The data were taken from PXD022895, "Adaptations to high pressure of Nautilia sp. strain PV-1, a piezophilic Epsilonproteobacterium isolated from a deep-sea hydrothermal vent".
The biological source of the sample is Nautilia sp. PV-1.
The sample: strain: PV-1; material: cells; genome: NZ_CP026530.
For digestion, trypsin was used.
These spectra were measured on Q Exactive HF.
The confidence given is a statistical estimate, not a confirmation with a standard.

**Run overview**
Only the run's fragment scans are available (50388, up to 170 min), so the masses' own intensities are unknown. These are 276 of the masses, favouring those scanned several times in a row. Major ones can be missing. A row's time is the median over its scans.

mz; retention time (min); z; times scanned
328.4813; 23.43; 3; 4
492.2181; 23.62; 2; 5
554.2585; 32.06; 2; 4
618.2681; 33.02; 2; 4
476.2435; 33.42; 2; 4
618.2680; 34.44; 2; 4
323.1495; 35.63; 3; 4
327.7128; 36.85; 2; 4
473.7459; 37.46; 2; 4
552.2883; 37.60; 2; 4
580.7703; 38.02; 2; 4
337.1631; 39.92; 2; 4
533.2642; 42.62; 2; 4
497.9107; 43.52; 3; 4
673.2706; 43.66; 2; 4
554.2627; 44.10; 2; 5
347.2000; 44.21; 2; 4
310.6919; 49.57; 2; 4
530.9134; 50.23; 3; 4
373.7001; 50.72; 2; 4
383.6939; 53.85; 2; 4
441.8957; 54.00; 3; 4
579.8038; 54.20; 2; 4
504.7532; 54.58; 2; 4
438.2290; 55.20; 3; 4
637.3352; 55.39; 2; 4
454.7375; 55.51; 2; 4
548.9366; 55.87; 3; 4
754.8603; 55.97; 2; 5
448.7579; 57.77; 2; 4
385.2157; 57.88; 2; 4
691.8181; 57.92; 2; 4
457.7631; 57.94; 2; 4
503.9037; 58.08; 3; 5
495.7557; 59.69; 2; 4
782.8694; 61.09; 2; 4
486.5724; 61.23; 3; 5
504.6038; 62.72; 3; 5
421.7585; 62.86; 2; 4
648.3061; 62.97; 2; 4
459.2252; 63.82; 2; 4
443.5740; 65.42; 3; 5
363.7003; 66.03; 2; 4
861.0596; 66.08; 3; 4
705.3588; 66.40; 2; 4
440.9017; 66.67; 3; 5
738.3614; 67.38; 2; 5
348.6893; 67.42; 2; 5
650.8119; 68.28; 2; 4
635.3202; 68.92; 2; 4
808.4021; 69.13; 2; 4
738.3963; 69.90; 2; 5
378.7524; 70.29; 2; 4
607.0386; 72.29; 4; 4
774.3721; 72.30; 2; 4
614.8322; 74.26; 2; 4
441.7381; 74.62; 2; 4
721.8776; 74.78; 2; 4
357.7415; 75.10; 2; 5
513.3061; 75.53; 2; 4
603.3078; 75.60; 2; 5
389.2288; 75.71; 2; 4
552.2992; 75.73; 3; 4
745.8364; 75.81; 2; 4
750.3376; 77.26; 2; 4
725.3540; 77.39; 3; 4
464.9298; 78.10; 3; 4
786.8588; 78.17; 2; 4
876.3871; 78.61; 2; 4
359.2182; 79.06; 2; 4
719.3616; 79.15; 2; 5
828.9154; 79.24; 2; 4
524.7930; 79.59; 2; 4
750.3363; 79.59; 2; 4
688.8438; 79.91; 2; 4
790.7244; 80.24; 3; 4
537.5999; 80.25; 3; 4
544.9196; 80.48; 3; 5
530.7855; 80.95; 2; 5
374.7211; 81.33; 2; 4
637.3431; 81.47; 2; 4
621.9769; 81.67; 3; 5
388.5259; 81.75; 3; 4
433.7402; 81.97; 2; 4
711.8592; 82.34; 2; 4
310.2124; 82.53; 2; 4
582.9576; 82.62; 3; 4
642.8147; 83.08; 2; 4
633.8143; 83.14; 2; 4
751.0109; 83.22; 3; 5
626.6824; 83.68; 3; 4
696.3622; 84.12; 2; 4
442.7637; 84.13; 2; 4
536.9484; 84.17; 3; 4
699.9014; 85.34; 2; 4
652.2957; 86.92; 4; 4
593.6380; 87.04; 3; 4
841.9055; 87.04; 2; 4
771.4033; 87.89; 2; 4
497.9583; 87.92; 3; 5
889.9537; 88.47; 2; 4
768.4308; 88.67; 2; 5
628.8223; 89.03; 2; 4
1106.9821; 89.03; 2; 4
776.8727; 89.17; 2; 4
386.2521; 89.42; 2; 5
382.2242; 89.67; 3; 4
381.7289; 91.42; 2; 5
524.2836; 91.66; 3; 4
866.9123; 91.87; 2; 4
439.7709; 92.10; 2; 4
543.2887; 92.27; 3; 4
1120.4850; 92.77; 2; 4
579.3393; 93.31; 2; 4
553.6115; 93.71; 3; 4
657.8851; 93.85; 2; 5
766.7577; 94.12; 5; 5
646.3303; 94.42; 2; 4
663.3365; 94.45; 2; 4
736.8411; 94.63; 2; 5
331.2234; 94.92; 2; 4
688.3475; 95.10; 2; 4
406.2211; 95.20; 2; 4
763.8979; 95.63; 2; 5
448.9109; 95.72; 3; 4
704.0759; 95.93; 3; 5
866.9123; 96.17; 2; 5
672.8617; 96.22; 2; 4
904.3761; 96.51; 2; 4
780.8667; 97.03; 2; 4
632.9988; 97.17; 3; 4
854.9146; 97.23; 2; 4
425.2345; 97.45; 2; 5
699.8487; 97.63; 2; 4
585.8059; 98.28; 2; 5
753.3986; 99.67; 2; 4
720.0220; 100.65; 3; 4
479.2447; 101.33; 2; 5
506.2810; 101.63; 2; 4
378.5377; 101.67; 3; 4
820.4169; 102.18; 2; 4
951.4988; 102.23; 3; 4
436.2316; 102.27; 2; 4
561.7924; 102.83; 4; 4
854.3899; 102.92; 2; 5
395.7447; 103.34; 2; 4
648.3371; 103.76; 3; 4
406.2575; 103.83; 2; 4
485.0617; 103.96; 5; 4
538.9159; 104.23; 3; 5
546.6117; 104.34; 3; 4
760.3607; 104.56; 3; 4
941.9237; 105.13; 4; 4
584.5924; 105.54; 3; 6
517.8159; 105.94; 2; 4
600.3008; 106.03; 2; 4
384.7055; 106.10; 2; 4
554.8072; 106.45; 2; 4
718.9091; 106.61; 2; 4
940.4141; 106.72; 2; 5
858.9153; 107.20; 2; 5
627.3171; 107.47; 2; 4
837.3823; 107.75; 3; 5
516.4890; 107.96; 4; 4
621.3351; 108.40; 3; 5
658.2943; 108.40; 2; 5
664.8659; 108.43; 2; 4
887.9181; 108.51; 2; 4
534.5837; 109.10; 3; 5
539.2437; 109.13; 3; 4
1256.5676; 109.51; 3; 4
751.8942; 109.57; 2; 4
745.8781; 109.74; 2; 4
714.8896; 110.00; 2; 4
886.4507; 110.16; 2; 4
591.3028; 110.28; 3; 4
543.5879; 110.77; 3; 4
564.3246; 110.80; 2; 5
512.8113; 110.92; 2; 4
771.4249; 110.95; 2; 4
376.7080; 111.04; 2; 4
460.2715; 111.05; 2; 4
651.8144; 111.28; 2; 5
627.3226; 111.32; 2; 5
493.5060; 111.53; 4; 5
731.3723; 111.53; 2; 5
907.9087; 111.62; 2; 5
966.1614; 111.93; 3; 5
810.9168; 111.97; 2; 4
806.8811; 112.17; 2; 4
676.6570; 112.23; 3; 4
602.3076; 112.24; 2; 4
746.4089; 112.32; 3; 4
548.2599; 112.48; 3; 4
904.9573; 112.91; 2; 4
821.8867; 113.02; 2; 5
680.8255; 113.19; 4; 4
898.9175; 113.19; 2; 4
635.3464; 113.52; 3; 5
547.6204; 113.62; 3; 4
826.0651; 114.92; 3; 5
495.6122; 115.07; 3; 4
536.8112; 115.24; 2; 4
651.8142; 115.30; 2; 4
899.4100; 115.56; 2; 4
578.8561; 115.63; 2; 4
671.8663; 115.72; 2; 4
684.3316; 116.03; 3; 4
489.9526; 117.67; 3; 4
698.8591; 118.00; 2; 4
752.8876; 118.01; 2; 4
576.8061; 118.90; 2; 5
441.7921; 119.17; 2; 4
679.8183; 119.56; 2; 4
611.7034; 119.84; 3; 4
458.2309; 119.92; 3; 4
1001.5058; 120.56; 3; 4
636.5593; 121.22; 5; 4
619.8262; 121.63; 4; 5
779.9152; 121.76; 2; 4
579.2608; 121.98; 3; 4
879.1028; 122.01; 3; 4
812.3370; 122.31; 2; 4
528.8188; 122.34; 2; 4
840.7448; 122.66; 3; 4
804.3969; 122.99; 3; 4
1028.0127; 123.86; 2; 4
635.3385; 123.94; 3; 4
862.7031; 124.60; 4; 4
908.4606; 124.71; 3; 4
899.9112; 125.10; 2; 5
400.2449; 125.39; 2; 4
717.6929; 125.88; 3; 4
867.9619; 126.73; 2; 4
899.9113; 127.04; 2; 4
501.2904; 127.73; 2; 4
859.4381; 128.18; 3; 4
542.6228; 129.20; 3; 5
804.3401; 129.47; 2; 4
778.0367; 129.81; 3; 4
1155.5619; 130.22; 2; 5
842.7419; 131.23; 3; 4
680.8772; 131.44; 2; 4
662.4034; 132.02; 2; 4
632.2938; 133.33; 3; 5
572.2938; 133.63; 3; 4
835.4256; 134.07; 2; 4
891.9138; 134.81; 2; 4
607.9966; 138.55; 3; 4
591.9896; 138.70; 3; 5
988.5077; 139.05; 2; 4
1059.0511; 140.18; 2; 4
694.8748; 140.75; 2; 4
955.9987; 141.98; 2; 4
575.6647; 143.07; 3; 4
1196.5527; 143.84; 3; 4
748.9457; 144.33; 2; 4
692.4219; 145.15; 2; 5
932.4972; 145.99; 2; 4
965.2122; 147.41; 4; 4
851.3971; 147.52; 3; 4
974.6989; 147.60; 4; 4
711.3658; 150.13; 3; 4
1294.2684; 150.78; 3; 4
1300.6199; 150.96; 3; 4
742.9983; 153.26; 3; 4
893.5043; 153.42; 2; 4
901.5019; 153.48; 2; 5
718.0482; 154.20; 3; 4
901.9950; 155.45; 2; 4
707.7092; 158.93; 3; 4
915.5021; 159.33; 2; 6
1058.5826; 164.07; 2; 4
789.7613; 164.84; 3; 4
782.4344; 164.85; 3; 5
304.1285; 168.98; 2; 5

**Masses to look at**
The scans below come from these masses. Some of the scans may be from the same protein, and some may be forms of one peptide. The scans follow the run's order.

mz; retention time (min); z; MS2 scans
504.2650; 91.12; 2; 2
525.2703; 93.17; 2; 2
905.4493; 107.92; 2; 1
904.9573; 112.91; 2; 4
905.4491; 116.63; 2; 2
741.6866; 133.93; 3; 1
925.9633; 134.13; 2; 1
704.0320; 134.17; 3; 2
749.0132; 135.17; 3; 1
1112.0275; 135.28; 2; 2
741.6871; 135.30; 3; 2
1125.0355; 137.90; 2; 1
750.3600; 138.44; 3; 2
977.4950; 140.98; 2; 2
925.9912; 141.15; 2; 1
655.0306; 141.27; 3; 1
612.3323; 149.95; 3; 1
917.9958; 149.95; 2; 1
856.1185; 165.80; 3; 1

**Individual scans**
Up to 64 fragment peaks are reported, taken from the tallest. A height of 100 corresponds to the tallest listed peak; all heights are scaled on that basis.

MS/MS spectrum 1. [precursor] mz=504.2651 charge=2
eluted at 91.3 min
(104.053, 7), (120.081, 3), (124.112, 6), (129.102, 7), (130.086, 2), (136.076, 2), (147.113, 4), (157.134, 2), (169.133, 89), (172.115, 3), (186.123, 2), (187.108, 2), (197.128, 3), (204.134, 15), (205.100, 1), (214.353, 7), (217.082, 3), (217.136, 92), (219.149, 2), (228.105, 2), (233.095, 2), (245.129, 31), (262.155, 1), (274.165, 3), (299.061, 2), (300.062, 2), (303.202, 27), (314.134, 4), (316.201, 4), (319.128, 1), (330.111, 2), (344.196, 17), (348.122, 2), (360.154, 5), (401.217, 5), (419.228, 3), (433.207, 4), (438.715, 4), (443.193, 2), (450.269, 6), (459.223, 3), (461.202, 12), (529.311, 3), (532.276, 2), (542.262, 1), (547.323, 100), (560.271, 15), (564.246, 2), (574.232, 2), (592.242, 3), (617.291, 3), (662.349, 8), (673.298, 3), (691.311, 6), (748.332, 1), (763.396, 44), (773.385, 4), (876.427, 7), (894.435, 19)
Top candidate: IMTDPFVGK
Match probability: 0.99
From: Elongation factor G (fusA, B9L7K0, Nautilia profundicola)
Peaks accounted for: 547.323 y5; 217.136 a2; 763.396 y7; 245.129 b2; 303.202 y3; 894.435 y8; 344.196 internal PFV; 204.134 y2; 461.202 b4; 662.349 y6; 129.102 y1-H2O; 104.053 Imm-M; 876.427 y8-H2O; 450.269 y4; 360.154 internal DPF; 401.217 internal PFVG; 433.207 a4; 438.715 y8-H2O++; 147.113 y1; 314.134 internal TDP; 120.081 Imm-F; 217.082 internal TD; 459.223 internal DPFV; 274.165 y5++; 443.193 b4-H2O; 130.086 y1-NH3; 186.123 y2-H2O; 348.122 internal MTD; 233.095 internal MT; 330.111 internal MTD-H2O; 187.108 y2-NH3; 205.100 internal MT-CO

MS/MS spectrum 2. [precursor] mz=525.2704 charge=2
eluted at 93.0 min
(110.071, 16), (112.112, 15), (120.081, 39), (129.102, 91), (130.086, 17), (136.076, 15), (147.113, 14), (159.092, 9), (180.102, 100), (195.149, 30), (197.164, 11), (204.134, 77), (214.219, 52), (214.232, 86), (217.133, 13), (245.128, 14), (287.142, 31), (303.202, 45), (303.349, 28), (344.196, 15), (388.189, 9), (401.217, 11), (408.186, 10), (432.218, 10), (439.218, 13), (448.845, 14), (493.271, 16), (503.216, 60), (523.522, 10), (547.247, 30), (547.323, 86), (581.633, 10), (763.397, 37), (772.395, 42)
Relative to scan 1, this peptide measures about 42.01 Da heavier. Recurring here: that scan's y1, y2, y3, y5 and y7. Shifted by that mass: that scan's b2 to 287.142, b4 to 503.216.
Top candidate: [Delta:H(2)C(2)]-IM[Oxidation]TDPFVGK
Match probability: 0.90
From: Elongation factor G (fusA, B9L7K0, Nautilia profundicola)
Peaks accounted for: 129.102 y1-H2O; 547.323 y5; 204.134 y2; 503.216 b4; 303.202 y3; 120.081 Imm-F; 763.397 y7; 287.142 b2; 130.086 y1-NH3; 493.271 precursor-CH4SO++; 112.112 a1; 344.196 internal PFV; 147.113 y1; 245.128 internal PF; 439.218 b4-CH4SO; 217.133 internal PF-CO; 401.217 internal PFVG; 388.189 b3

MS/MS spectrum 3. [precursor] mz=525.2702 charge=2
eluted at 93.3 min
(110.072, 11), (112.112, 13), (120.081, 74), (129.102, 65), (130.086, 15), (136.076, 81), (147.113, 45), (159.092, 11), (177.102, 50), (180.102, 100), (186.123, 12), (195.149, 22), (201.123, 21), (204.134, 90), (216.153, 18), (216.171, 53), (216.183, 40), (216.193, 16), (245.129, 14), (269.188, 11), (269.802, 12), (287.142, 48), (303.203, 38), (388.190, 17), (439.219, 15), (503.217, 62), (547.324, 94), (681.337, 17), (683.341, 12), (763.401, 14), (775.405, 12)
The same precursor as scan 2 and at about the same time. Recurring here: scan 2's b2, b3, b4, y1, y2, y3, y5 and y7.
Top candidate: [Delta:H(2)C(2)]-IM[Oxidation]TDPFVGK
Match probability: 0.90
From: Elongation factor G (fusA, B9L7K0, Nautilia profundicola)
Peaks accounted for: 547.324 y5; 204.134 y2; 120.081 Imm-F; 129.102 y1-H2O; 503.217 b4; 287.142 b2; 147.113 y1; 303.203 y3; 388.190 b3; 130.086 y1-NH3; 439.219 b4-CH4SO; 245.129 internal PF; 763.401 y7; 112.112 a1; 683.341 b6-CH4SO; 186.123 y2-H2O

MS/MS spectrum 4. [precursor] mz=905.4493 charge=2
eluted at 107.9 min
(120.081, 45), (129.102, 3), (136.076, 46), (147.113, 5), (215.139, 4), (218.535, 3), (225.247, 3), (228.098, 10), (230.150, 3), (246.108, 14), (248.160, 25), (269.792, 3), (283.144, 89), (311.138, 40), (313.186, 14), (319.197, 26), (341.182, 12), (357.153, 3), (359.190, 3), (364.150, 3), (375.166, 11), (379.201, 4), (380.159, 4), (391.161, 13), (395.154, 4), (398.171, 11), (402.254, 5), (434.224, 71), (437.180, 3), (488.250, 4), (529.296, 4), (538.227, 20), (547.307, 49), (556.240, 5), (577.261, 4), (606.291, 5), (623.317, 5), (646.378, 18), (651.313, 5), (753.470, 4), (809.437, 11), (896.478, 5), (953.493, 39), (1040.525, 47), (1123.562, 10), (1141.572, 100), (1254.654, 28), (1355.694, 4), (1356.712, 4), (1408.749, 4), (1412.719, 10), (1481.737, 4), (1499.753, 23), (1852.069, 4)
Top candidate: FYSGTITSGSYVLN[Deamidated]ATK
Match probability: 0.99
From: Elongation factor G (fusA, B9L7K0, Nautilia profundicola)
Peaks accounted for: 1141.572 y11; 283.144 a2; 434.224 y4; 547.307 y5; 1040.525 y10; 136.076 Imm-Y; 120.081 Imm-F; 311.138 b2; 953.493 y9; 1254.654 y12; 319.197 y3; 248.160 y2; 1499.753 y15; 538.227 b5-H2O; 646.378 y6; 246.108 internal SGT; 809.437 y7; 398.171 b3; 228.098 internal SGT-H2O; 1123.562 y11-H2O; 1412.719 y14; 147.113 y1; 896.478 y8; 651.313 b6-H2O; 556.240 b5; 395.154 internal SGSY; 529.296 y5-H2O; 380.159 b3-H2O; 1355.694 y13; 215.139 internal TI; 1481.737 y15-H2O; 230.150 y2-H2O; 129.102 y1-H2O; 359.190 internal SGTI; 437.180 b4-H2O

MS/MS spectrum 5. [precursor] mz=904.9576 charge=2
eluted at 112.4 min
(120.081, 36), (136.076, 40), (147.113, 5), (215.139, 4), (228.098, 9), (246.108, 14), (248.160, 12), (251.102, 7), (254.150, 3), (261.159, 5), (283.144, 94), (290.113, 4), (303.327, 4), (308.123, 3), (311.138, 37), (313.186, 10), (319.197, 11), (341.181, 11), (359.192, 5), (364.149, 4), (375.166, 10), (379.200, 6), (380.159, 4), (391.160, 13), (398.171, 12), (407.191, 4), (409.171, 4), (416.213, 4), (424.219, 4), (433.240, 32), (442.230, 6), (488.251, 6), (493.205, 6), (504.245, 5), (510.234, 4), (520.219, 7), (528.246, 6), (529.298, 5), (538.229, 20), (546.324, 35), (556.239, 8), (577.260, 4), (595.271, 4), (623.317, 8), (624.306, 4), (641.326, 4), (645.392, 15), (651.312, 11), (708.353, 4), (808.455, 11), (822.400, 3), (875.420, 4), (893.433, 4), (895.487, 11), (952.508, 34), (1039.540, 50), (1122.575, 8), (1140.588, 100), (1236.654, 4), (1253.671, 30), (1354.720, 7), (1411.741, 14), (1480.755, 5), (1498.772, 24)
Against scan 4, this peptide measures about 0.98 Da lighter. The peaks in common include scan 4's b2, b3, b5, y1, y2 and y3. Moved by the same mass: scan 4's y4 to 433.240, y5 to 546.324, y6 to 645.392, y7 to 808.455, y8 to 895.487.
Top candidate: FYSGTITSGSYVLNATK
Match probability: 0.99
From: Elongation factor G (fusA, B9L7K0, Nautilia profundicola)
Peaks accounted for: 1140.588 y11; 283.144 a2; 1039.540 y10; 136.076 Imm-Y; 311.138 b2; 120.081 Imm-F; 546.324 y5; 952.508 y9; 433.240 y4; 1253.671 y12; 1498.772 y15; 538.229 b5-H2O; 645.392 y6; 246.108 internal SGT; 1411.741 y14; 398.171 b3; 248.160 y2; 895.487 y8; 651.312 b6-H2O; 319.197 y3; 808.455 y7; 228.098 internal SGT-H2O; 556.239 b5; 1122.575 y11-H2O; 1354.720 y13; 251.102 internal YS; 528.246 a5; 359.192 internal SGTI; 147.113 y1; 529.298 y5-NH3; 1480.755 y15-H2O; 409.171 internal YSGT; 290.113 internal YSG-H2O; 215.139 internal TI; 380.159 b3-H2O; 416.213 y4-NH3; 407.191 internal GSYV; 1236.654 y12-NH3; 308.123 internal YSG

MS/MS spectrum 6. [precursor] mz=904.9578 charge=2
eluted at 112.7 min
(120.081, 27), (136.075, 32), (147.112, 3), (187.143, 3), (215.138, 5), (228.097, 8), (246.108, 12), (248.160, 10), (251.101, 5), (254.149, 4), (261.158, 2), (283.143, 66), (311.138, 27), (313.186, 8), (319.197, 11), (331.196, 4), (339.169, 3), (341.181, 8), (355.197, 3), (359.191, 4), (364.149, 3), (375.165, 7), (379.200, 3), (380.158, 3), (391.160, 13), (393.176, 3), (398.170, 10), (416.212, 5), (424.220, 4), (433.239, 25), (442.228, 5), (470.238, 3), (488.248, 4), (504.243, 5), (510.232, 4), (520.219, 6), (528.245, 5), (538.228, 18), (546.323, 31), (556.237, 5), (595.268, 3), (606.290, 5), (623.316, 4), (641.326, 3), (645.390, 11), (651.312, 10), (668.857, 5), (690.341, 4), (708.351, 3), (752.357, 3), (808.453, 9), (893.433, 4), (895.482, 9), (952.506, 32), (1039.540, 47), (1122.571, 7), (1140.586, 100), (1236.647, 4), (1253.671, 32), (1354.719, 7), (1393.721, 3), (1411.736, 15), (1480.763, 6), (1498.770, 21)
The same precursor as scan 5 and at about the same time. The peaks in common include scan 5's y8, y9, y10, y11, y12, y13, y14 and y15.
Top candidate: FYSGTITSGSYVLNATK
Match probability: 0.99
From: Elongation factor G (fusA, B9L7K0, Nautilia profundicola)
Peaks accounted for: 1140.586 y11; 283.143 a2; 1039.540 y10; 1253.671 y12; 136.075 Imm-Y; 952.506 y9; 546.323 y5; 120.081 Imm-F; 311.138 b2; 433.239 y4; 1498.770 y15; 538.228 b5-H2O; 1411.736 y14; 246.108 internal SGT; 645.390 y6; 319.197 y3; 248.160 y2; 398.170 b3; 651.312 b6-H2O; 808.453 y7; 895.482 y8; 228.097 internal SGT-H2O; 1354.719 y13; 1122.571 y11-H2O; 1480.763 y15-H2O; 528.245 a5; 668.857 y13-H2O++; 416.212 y4-NH3; 556.237 b5; 215.138 internal TI; 251.101 internal YS; 1236.647 y12-NH3; 359.191 internal SGTI; 187.143 internal TI-CO; 752.357 b7-H2O; 147.112 y1; 1393.721 y14-H2O; 380.158 b3-H2O

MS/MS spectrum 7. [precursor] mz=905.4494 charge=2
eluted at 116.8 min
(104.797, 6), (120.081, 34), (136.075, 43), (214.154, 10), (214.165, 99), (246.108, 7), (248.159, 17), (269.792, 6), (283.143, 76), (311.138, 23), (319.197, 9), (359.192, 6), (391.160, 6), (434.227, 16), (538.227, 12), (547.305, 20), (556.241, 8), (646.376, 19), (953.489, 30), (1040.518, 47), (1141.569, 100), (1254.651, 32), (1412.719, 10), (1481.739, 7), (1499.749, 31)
Same precursor as scan 4, but 9 min later. Recurring here: scan 4's y5, y6, y9, y10, y11, y12, y14 and y15.
Top candidate: FYSGTITSGSYVLN[Deamidated]ATK
Match probability: 0.99
From: Elongation factor G (fusA, B9L7K0, Nautilia profundicola)
Peaks accounted for: 1141.569 y11; 283.143 a2; 1040.518 y10; 136.075 Imm-Y; 120.081 Imm-F; 1254.651 y12; 1499.749 y15; 953.489 y9; 311.138 b2; 547.305 y5; 646.376 y6; 248.159 y2; 434.227 y4; 538.227 b5-H2O; 1412.719 y14; 319.197 y3; 556.241 b5; 246.108 internal SGT; 1481.739 y15-H2O; 359.192 internal SGTI

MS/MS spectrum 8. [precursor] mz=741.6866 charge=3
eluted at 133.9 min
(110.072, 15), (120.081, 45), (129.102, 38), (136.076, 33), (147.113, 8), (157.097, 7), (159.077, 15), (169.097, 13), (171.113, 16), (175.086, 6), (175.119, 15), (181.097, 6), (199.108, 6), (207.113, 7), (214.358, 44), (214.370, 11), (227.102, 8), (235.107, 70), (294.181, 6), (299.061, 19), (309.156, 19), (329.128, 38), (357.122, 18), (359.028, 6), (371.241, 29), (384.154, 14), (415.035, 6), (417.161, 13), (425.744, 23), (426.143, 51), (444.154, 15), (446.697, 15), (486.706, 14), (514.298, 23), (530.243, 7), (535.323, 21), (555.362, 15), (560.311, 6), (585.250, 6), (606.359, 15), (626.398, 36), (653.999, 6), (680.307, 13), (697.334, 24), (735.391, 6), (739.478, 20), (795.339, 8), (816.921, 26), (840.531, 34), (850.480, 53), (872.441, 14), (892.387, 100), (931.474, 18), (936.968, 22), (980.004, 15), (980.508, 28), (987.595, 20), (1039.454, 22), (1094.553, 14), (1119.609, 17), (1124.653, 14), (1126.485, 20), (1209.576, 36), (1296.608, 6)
Top candidate: TGEEISVNPSDDEPFAGLAFK
Match probability: 0.99
From: Elongation factor G (fusA, B9L7K0, Nautilia profundicola)
Peaks accounted for: 850.480 y8; 120.081 Imm-F; 129.102 y1-H2O; 1209.576 y11; 697.334 y13++; 425.744 y8++; 535.323 y5; 606.359 y6; 159.077 b2; 1094.553 y10; 417.161 b4; 147.113 y1; 530.243 b5; 294.181 y2; 1296.608 y12
Apparently also in the isolation window: DFPTQYETDHFTLAAIPVR, charge 3, m/z 741.04; its peaks: 175.119 y1; 371.241 y3; 555.362 y5; 626.398 y6; 739.478 y7; 840.531 y8; 987.595 y9; 1124.653 y10

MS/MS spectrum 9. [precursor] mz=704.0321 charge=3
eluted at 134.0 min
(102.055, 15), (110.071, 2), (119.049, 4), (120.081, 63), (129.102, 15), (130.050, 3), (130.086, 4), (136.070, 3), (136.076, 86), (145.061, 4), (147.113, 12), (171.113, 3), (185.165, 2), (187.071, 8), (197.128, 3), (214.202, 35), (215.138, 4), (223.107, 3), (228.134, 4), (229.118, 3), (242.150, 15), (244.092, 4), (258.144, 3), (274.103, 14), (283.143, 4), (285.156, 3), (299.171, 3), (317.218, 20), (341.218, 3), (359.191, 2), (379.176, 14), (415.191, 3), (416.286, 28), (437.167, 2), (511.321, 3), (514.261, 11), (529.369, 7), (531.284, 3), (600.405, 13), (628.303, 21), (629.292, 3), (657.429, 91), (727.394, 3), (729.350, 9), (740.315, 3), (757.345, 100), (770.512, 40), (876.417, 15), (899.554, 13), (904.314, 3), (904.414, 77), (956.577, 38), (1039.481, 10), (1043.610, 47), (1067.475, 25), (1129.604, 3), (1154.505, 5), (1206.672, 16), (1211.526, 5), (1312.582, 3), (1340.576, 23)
Top candidate: REEVNEFYSGEIGAIVGLK
Match probability: 0.99
From: Elongation factor G (fusA, B9L7K0, Nautilia profundicola)
Peaks accounted for: 757.345 b6; 657.429 y7; 136.076 Imm-Y; 904.414 b7; 120.081 Imm-F; 1043.610 y11; 770.512 y8; 956.577 y10; 416.286 y4; 1067.475 b8; 1340.576 b11; 628.303 b5; 317.218 y3; 1206.672 y12; 102.055 Imm-E; 876.417 a7; 129.102 y1-H2O; 242.150 internal IGA; 379.176 b6++; 274.103 internal SGE; 899.554 y9; 600.405 y6; 147.113 y1; 514.261 b4; 1039.481 a8; 729.350 a6; 187.071 internal GE; 529.369 y5; 1211.526 b10; 1154.505 b9; 130.086 y1-NH3; 244.092 internal NE; 145.061 internal SG; 341.218 internal GAIV; 415.191 b3; 171.113 internal IG; 740.315 b6-NH3; 229.118 internal EV; 1312.582 a11; 437.167 internal YSGE

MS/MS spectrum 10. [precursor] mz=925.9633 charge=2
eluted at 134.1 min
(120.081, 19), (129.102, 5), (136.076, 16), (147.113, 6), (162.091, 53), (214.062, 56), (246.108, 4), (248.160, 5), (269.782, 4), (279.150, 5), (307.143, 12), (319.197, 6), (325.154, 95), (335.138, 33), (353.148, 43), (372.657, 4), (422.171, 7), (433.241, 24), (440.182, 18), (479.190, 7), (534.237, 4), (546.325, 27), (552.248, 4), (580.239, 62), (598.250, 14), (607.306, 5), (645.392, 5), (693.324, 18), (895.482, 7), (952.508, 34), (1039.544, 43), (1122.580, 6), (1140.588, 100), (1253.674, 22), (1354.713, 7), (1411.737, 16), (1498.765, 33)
Compared with scan 6, the neutral mass is about 42.01 Da heavier. Recurring here: scan 6's y8, y9, y10, y11, y12, y13, y14 and y15. Moved by the same mass: scan 6's b2 to 353.148, b3 to 440.182, b5 to 598.250.
Top candidate: [Acetyl]-FYSGTITSGSYVLNATK
Match probability: 0.85
From: Elongation factor G (fusA, B9L7K0, Nautilia profundicola)
Peaks accounted for: 1140.588 y11; 325.154 a2; 580.239 b5-H2O; 162.091 a1; 1039.544 y10; 353.148 b2; 952.508 y9; 1498.765 y15; 335.138 b2-H2O; 546.325 y5; 433.241 y4; 1253.674 y12; 120.081 Imm-F; 440.182 b3; 693.324 b6-H2O; 1411.737 y14; 136.076 Imm-Y; 598.250 b5; 479.190 b4-H2O; 895.482 y8; 1354.713 y13; 422.171 b3-H2O; 147.113 y1; 319.197 y3; 1122.580 y11-H2O; 129.102 y1-H2O; 248.160 y2; 645.392 y6; 246.108 internal SGT

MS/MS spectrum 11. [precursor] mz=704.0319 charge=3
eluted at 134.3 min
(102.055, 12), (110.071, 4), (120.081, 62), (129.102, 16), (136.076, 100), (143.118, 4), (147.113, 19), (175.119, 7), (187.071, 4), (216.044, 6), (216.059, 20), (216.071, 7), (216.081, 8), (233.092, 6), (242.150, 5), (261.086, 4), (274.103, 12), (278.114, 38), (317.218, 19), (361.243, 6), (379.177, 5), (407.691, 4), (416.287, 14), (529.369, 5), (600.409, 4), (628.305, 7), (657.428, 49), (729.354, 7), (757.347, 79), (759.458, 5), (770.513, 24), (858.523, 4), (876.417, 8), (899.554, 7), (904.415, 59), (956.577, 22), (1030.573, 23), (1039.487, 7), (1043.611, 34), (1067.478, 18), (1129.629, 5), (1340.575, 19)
Same precursor as scan 9 and at about the same time. Recurring here: scan 9's y4, y5, y6, y7, y8, y9, y10 and y11.
Top candidate: REEVNEFYSGEIGAIVGLK
Match probability: 0.99
From: Elongation factor G (fusA, B9L7K0, Nautilia profundicola)
Peaks accounted for: 136.076 Imm-Y; 757.347 b6; 120.081 Imm-F; 904.415 b7; 657.428 y7; 1043.611 y11; 770.513 y8; 956.577 y10; 317.218 y3; 1340.575 b11; 147.113 y1; 1067.478 b8; 129.102 y1-H2O; 416.287 y4; 274.103 internal SGE; 102.055 Imm-E; 876.417 a7; 899.554 y9; 729.354 a6; 628.305 b5; 1039.487 a8; 242.150 internal IGA; 379.177 b6++; 529.369 y5; 600.409 y6; 187.071 internal GE

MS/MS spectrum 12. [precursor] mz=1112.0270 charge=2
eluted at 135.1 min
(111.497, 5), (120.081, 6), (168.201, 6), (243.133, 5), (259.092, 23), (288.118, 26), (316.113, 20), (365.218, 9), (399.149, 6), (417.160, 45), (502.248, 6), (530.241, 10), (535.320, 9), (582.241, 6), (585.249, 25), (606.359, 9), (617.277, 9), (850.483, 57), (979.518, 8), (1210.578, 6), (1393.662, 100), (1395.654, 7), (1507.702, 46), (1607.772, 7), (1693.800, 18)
The same neutral mass as scan 8, at another charge. The peaks in common include scan 8's b4, b5, y5, y6 and y8.
Top candidate: TGEEISVNPSDDEPFAGLAFK
Match probability: 0.99
From: Elongation factor G (fusA, B9L7K0, Nautilia profundicola)
Peaks accounted for: 1393.662 y13; 850.483 y8; 1507.702 y14; 417.160 b4; 288.118 b3; 259.092 internal EE; 316.113 internal GEE; 1693.800 y16; 530.241 b5; 365.218 y3; 606.359 y6; 617.277 b6; 535.320 y5; 979.518 y9; 502.248 a5; 399.149 b4-H2O; 120.081 Imm-F; 243.133 internal EI

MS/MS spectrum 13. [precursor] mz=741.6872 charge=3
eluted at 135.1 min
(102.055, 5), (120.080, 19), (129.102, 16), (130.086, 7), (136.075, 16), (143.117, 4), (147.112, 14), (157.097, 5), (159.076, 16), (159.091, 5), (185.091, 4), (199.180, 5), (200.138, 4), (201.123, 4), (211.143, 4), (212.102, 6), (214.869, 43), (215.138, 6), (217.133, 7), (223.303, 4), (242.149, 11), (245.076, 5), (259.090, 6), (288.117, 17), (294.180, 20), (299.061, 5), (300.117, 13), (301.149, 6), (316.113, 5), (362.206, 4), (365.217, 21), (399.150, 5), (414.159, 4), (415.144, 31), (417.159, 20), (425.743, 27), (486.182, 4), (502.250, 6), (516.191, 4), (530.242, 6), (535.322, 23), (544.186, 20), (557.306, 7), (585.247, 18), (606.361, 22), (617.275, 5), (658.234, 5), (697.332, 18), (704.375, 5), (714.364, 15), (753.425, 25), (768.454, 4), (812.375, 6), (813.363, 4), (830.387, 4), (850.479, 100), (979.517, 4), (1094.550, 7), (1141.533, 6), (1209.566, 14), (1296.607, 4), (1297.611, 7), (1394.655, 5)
Same neutral mass as scan 12, in a different charge state and at about the same time. Shared peaks include scan 12's b4, b5, b6, y3, y5, y6, y8 and y9.
Top candidate: TGEEISVNPSDDEPFAGLAFK
Match probability: 0.99
From: Elongation factor G (fusA, B9L7K0, Nautilia profundicola)
Peaks accounted for: 850.479 y8; 415.144 internal PSDD; 425.743 y8++; 753.425 y7; 535.322 y5; 606.361 y6; 365.217 y3; 544.186 internal PSDDE; 294.180 y2; 417.159 b4; 120.080 Imm-F; 697.332 y13++; 288.117 b3; 159.076 b2; 129.102 y1-H2O; 147.112 y1; 1209.566 y11; 300.117 internal PSD; 242.149 internal AGL; 130.086 y1-NH3; 1094.550 y10; 557.306 internal PFAGLA; 1297.611 y12 iso1; 502.250 a5; 812.375 b8-H2O; 301.149 internal SVN; 259.090 internal EE; 212.102 internal NP; 530.242 b5; 157.097 internal PS-CO; 617.275 b6; 399.150 b4-H2O; 245.076 internal DE; 102.055 Imm-E; 316.113 internal GEE; 414.159 internal NPSD; 830.387 b8; 1296.607 y12; 813.363 b8-NH3; 201.123 internal IS; 979.517 y9; 185.091 internal PS

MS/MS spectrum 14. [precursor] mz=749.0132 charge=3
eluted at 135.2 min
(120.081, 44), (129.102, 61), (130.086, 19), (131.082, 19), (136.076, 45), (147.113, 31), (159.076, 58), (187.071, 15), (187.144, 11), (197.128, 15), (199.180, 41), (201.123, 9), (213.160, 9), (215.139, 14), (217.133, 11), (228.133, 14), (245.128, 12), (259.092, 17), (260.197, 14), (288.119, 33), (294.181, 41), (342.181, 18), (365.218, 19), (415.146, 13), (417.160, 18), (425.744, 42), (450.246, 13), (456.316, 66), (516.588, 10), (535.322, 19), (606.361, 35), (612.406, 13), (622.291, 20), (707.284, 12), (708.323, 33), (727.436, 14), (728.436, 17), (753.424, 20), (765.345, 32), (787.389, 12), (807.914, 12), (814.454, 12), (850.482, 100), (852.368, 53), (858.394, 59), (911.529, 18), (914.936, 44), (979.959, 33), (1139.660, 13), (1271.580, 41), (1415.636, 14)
Against scan 13, this peptide measures about 21.98 Da heavier. Shared peaks include scan 13's y1, y2, y3, y5, y6, y7, y8 and y8++. Moved by the same mass, divided by the ion's charge: scan 13's y13++ to 708.323.
Top candidate: TGEEISVNPSDDEPFAGLAFK plus a sodium ion in place of a proton (+21.982 Da), site not determined
Match probability: 0.90
From: Elongation factor G (fusA, B9L7K0, Nautilia profundicola)
Peaks accounted for: 850.482 y8; 129.102 y1-H2O; 858.394 y16++; 159.076 b2; 120.081 Imm-F; 914.936 y17++; 425.744 y8++; 294.181 y2; 606.361 y6; 708.323 y13++; 288.119 b3; 765.345 y14++; 147.113 y1; 753.424 y7; 130.086 y1-NH3; 535.322 y5; 131.082 a2; 365.218 y3; 417.160 b4; 259.092 internal EE; 187.071 internal GE; 1415.636 y13; 245.128 internal PF; 217.133 internal PF-CO; 201.123 internal IS

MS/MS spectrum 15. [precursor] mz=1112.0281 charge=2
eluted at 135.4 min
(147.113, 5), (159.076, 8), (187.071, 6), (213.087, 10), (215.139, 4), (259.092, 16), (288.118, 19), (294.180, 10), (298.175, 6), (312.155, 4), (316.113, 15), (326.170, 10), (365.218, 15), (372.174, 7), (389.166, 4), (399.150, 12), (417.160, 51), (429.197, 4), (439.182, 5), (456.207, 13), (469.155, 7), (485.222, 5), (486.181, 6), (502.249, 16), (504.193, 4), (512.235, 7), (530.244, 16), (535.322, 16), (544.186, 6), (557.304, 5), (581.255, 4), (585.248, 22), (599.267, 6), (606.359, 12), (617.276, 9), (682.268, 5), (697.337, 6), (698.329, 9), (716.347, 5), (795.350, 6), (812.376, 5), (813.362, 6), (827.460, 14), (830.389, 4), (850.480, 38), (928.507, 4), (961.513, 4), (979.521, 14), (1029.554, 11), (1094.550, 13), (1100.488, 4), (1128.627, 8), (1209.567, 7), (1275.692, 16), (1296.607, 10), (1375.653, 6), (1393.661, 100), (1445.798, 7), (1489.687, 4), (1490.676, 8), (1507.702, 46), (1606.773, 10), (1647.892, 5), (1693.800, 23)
The same neutral mass as scan 13, at another charge and at about the same time. Shared peaks include that scan's y5, y6, y8, y9, y10, y11, y12 and y13++.
Top candidate: TGEEISVNPSDDEPFAGLAFK
Match probability: 0.99
From: Elongation factor G (fusA, B9L7K0, Nautilia profundicola)
Peaks accounted for: 1393.661 y13; 417.160 b4; 1507.702 y14; 850.480 y8; 1693.800 y16; 288.118 b3; 530.244 b5; 259.092 internal EE; 535.322 y5; 502.249 a5; 316.113 internal GEE; 365.218 y3; 979.521 y9; 1094.550 y10; 606.359 y6; 399.150 b4-H2O; 294.180 y2; 1606.773 y15; 1296.607 y12; 617.276 b6; 698.329 b7-H2O; 159.076 b2; 1490.676 y14-NH3; 1209.567 y11; 372.174 internal EEI; 512.235 b5-H2O; 813.362 b8-NH3; 599.267 b6-H2O; 697.337 y13++; 544.186 internal PSDDE; 187.071 internal GE; 1375.653 y13-H2O; 557.304 internal PFAGLA; 812.376 b8-H2O; 716.347 b7; 147.113 y1; 1489.687 y14-H2O; 389.166 a4; 961.513 y9-H2O; 830.389 b8; 429.197 internal GEEI

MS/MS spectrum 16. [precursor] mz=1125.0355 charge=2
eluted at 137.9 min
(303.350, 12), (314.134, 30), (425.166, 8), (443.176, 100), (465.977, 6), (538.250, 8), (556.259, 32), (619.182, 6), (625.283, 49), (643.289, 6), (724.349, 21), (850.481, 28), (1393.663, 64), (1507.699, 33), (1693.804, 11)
Top candidate: [Delta:H(2)C(2)]-TGEEISVNPSDDEPFAGLAFK
Match probability: 0.40
From: Elongation factor G (fusA, B9L7K0, Nautilia profundicola), if the peptide is right
Peaks accounted for: 443.176 b4; 1393.663 y13; 625.283 b6-H2O; 1507.699 y14; 556.259 b5; 314.134 b3; 850.481 y8; 724.349 b7-H2O; 1693.804 y16; 425.166 b4-H2O; 538.250 b5-H2O; 643.289 b6

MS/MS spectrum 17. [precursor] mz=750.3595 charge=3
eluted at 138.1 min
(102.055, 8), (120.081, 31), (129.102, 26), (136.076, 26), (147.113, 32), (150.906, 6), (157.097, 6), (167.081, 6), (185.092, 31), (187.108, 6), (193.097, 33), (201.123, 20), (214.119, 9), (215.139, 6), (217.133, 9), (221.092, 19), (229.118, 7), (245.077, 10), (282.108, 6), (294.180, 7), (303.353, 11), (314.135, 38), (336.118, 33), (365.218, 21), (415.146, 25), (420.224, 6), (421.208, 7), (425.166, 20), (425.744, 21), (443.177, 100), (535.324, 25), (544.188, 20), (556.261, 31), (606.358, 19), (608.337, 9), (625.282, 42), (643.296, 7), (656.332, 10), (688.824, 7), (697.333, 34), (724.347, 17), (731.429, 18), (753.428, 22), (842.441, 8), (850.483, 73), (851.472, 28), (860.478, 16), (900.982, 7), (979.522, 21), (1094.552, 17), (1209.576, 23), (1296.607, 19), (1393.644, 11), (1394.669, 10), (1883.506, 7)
Relative to scan 15, the neutral mass is about 26.02 Da heavier. The peaks in common include scan 15's y5, y6, y8, y9, y10, y11, y12 and y13++. Moved by the same mass: scan 15's b2 to 185.092, b3 to 314.135, b4 to 443.177, b5 to 556.261, b6 to 643.296.
Top candidate: [Delta:H(2)C(2)]-TGEEISVNPSDDEPFAGLAFK
Match probability: 0.90
From: Elongation factor G (fusA, B9L7K0, Nautilia profundicola)
Peaks accounted for: 443.177 b4; 850.483 y8; 625.282 b6-H2O; 314.135 b3; 697.333 y13++; 147.113 y1; 185.092 b2; 120.081 Imm-F; 556.261 b5; 129.102 y1-H2O; 535.324 y5; 415.146 internal PSDD; 1209.576 y11; 753.428 y7; 365.218 y3; 979.522 y9; 425.744 y8++; 425.166 b4-H2O; 201.123 internal IS; 544.188 internal PSDDE; 606.358 y6; 1296.607 y12; 1094.552 y10; 724.347 b7-H2O; 245.077 internal DE; 214.119 internal VN; 102.055 Imm-E; 643.296 b6; 294.180 y2; 688.824 y13-NH3++; 187.108 internal SV; 157.097 a2; 167.081 b2-H2O

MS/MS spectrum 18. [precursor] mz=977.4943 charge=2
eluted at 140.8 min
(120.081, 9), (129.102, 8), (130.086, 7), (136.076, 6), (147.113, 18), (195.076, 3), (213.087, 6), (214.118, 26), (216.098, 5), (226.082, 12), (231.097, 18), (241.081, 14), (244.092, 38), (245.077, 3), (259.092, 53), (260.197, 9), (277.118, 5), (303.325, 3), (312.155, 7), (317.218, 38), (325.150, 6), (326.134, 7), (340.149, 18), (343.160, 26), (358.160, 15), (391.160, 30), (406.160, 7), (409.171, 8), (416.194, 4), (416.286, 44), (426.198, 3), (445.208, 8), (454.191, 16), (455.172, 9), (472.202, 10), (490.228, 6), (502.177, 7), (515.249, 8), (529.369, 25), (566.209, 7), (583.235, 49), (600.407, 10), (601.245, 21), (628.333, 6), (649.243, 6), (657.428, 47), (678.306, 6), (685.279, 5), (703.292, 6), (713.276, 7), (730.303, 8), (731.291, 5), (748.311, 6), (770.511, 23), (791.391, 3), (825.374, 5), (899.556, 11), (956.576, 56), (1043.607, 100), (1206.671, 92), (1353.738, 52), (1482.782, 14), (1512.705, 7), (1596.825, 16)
Relative to scan 11, the neutral mass is about 156.10 Da lighter. The peaks in common include scan 11's y4, y5, y6, y7, y8, y9, y10 and y11. Shifted by that mass: scan 11's b5 to 472.202 (b4 here), b6 to 601.245 (b5 here), b7 to 748.311 (b6 here).
Top candidate: EEVNEFYSGEIGAIVGLK
Match probability: 0.99
From: Elongation factor G (fusA, B9L7K0, Nautilia profundicola)
Peaks accounted for: 1043.607 y11; 1206.671 y12; 956.576 y10; 259.092 b2; 1353.738 y13; 583.235 b5-H2O; 657.428 y7; 416.286 y4; 244.092 internal NE; 317.218 y3; 391.160 internal NEF; 214.118 internal VN; 343.160 internal EVN; 529.369 y5; 770.511 y8; 601.245 b5; 147.113 y1; 231.097 a2; 340.149 b3-H2O; 1596.825 y15; 454.191 b4-H2O; 358.160 b3; 1482.782 y14; 241.081 b2-H2O; 226.082 internal NE-H2O; 899.556 y9; 472.202 b4; 600.407 y6; 455.172 b4-NH3; 260.197 y2; 120.081 Imm-F; 730.303 b6-H2O; 129.102 y1-H2O; 130.086 y1-NH3; 748.311 b6; 136.076 Imm-Y; 325.150 internal EVN-H2O; 490.228 internal VNEF; 731.291 b6-NH3; 277.118 internal EF; 216.098 internal NE-CO

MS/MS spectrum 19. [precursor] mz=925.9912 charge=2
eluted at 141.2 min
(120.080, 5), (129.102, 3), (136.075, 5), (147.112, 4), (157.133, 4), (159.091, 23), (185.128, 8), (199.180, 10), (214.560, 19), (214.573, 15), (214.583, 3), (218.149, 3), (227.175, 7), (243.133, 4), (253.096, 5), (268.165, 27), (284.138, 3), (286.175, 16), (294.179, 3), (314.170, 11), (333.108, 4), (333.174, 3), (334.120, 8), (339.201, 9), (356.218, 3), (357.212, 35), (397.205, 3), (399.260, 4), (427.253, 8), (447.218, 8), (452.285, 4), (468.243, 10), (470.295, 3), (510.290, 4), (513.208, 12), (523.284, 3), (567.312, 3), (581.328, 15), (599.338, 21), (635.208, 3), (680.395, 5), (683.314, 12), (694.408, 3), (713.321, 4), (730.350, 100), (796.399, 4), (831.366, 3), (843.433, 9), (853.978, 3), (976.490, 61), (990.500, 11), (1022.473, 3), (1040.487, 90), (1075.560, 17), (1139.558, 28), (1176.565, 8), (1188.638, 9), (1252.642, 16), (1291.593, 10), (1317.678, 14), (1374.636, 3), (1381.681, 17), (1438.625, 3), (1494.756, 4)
Top candidate: ATIAIEIVPM[Oxidation]LC[Carbamidomethyl]GTAFK
Match probability: 0.98
From: Elongation factor G (fusA, B9L7K0, Nautilia profundicola)
Peaks accounted for: 1040.487 y9; 976.490 y9-CH4SO; 357.212 b4; 1139.558 y10; 268.165 b3-H2O; 599.338 b6; 1075.560 y10-CH4SO; 1381.681 y12; 1252.642 y11; 286.175 b3; 581.328 b6-H2O; 1317.678 y12-CH4SO; 683.314 y6; 314.170 internal AIE; 339.201 b4-H2O; 1188.638 y11-CH4SO; 185.128 internal IA; 427.253 internal IAIE; 120.080 Imm-F; 157.133 internal IA-CO; 796.399 y7; 452.285 b5-H2O; 147.112 y1; 1494.756 y13; 399.260 internal TIAI; 243.133 internal IE; 294.179 y2; 470.295 b5; 694.408 b7-H2O; 1022.473 y9-H2O; 129.102 y1-H2O; 523.284 y5; 356.218 internal IEI
Apparently also in the isolation window: LIWM[Oxidation]DGEFIPWNDAK, charge 2, m/z 925.94; its peaks: 218.149 y2; 227.175 b2; 333.174 y3; 447.218 y4; 730.350 y6; 843.433 y7; 990.500 y8; 1176.565 y10; 1291.593 y11; 1438.625 y12

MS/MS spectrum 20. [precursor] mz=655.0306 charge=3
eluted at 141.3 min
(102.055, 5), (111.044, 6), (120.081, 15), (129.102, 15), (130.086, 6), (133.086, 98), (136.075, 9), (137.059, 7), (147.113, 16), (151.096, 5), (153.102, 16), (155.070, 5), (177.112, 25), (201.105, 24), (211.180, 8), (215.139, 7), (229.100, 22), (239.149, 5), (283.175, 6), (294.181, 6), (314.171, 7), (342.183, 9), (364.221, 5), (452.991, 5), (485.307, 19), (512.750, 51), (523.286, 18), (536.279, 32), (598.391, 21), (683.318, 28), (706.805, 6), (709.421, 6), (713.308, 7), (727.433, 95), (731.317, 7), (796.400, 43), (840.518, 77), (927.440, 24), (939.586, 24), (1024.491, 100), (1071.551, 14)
Relative to scan 19, the neutral mass is about 112.10 Da heavier. The peaks in common include scan 19's y1, y2, y5, y6 and y7.
Top candidate: KATIAIEIVPMLC[Carbamidomethyl]GTAFK
Match probability: 0.99
From: Elongation factor G (fusA, B9L7K0, Nautilia profundicola)
Peaks accounted for: 1024.491 y9; 727.433 b7; 840.518 b8; 512.750 y9++; 796.400 y7; 683.318 y6; 927.440 y8; 939.586 b9; 201.105 internal PM-CO; 229.100 internal PM; 598.391 b6; 485.307 b5; 523.286 y5; 147.113 y1; 120.081 Imm-F; 129.102 y1-H2O; 342.183 internal PML; 314.171 internal AIE; 215.139 internal TI; 283.175 b3-H2O; 709.421 b7-H2O; 294.181 y2; 130.086 y1-NH3; 364.221 b7++; 151.096 b3++; 102.055 Imm-E

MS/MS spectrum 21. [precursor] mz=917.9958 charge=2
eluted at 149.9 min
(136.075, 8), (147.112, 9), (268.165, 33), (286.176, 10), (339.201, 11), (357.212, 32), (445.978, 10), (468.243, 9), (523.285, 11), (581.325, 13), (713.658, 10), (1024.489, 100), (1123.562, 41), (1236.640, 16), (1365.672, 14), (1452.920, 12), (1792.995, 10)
Relative to scan 19, this peptide measures about 15.99 Da lighter. Shared peaks include that scan's b3, b4, y1 and y5. Shifted by that mass: scan 19's y9 to 1024.489, y10 to 1123.562, y11 to 1236.640, y12 to 1365.672.
Top candidate: ATIAIEIVPMLC[Carbamidomethyl]GTAFK
Match probability: 0.99
From: Elongation factor G (fusA, B9L7K0, Nautilia profundicola)
Peaks accounted for: 1024.489 y9; 1123.562 y10; 268.165 b3-H2O; 357.212 b4; 1236.640 y11; 1365.672 y12; 581.325 b6-H2O; 339.201 b4-H2O; 523.285 y5; 286.176 b3; 147.112 y1

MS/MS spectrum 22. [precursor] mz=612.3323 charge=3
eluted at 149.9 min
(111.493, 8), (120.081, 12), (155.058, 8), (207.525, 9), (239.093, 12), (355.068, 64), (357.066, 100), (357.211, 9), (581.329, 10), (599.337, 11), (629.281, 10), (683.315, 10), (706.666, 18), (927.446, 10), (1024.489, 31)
Compared with scan 19, this peptide measures about 15.99 Da lighter. The peaks in common include scan 19's b4, b6 and y6. Moved by the same mass: that scan's y9 to 1024.489.
Top candidate: ATIAIEIVPMLC[Carbamidomethyl]GTAFK
Match probability: 0.90
From: Elongation factor G (fusA, B9L7K0, Nautilia profundicola)
Peaks accounted for: 1024.489 y9; 120.081 Imm-F; 599.337 b6; 927.446 y8; 683.315 y6; 581.329 b6-H2O; 357.211 b4

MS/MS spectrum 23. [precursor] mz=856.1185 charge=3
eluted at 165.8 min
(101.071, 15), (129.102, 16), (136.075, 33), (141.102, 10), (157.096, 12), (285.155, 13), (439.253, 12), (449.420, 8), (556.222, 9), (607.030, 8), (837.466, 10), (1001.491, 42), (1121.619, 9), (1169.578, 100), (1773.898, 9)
Top candidate: GVQPLLDAVIDYLPAPDEVDWIK
Match probability: 0.60
From: Elongation factor G (fusA, B9L7K0, Nautilia profundicola), if the peptide is right
Peaks accounted for: 1169.578 y10; 1001.491 y8; 136.075 Imm-Y; 129.102 a2; 101.071 Imm-Q; 285.155 b3; 157.096 b2; 439.253 internal PLLD; 556.222 internal PDEVD; 1121.619 b11

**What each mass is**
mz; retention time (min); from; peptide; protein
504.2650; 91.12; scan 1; IMTDPFVGK; fusA
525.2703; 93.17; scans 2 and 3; [Delta:H(2)C(2)]-IM[Oxidation]TDPFVGK; fusA
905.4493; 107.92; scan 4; FYSGTITSGSYVLN[Deamidated]ATK; fusA
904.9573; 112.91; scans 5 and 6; FYSGTITSGSYVLNATK; fusA
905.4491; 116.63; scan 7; FYSGTITSGSYVLN[Deamidated]ATK; fusA
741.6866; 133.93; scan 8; TGEEISVNPSDDEPFAGLAFK; fusA
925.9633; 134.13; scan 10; [Acetyl]-FYSGTITSGSYVLNATK; fusA
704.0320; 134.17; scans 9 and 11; REEVNEFYSGEIGAIVGLK; fusA
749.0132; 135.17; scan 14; TGEEISVNPSDDEPFAGLAFK and a sodium ion in place of a proton (+21.982 Da), position not fixed by the fragments; fusA
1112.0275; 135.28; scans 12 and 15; TGEEISVNPSDDEPFAGLAFK; fusA
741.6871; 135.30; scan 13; TGEEISVNPSDDEPFAGLAFK; fusA
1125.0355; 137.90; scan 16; [Delta:H(2)C(2)]-TGEEISVNPSDDEPFAGLAFK (only a guess); fusA, if the peptide is right
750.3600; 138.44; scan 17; [Delta:H(2)C(2)]-TGEEISVNPSDDEPFAGLAFK; fusA
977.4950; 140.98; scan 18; EEVNEFYSGEIGAIVGLK; fusA
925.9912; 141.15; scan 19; ATIAIEIVPM[Oxidation]LC[Carbamidomethyl]GTAFK; fusA
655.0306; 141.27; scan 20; KATIAIEIVPMLC[Carbamidomethyl]GTAFK; fusA
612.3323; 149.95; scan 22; ATIAIEIVPMLC[Carbamidomethyl]GTAFK; fusA
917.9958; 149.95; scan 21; ATIAIEIVPMLC[Carbamidomethyl]GTAFK; fusA
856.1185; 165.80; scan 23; GVQPLLDAVIDYLPAPDEVDWIK (uncertain); fusA, if the peptide is right

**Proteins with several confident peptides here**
- Scans 1, 2, 3, 4, 5, 6, 7, 8, 9, 10, 11, 12, 13, 14, 15, 17, 18, 19, 20, 21 and 22: 7 peptides of Elongation factor G (fusA, B9L7K0, Nautilia profundicola). These scans cover residues 248-265, 296-325, 331-347 and 364-382 of its 693 residues. Scans 16 and 23 may belong here too.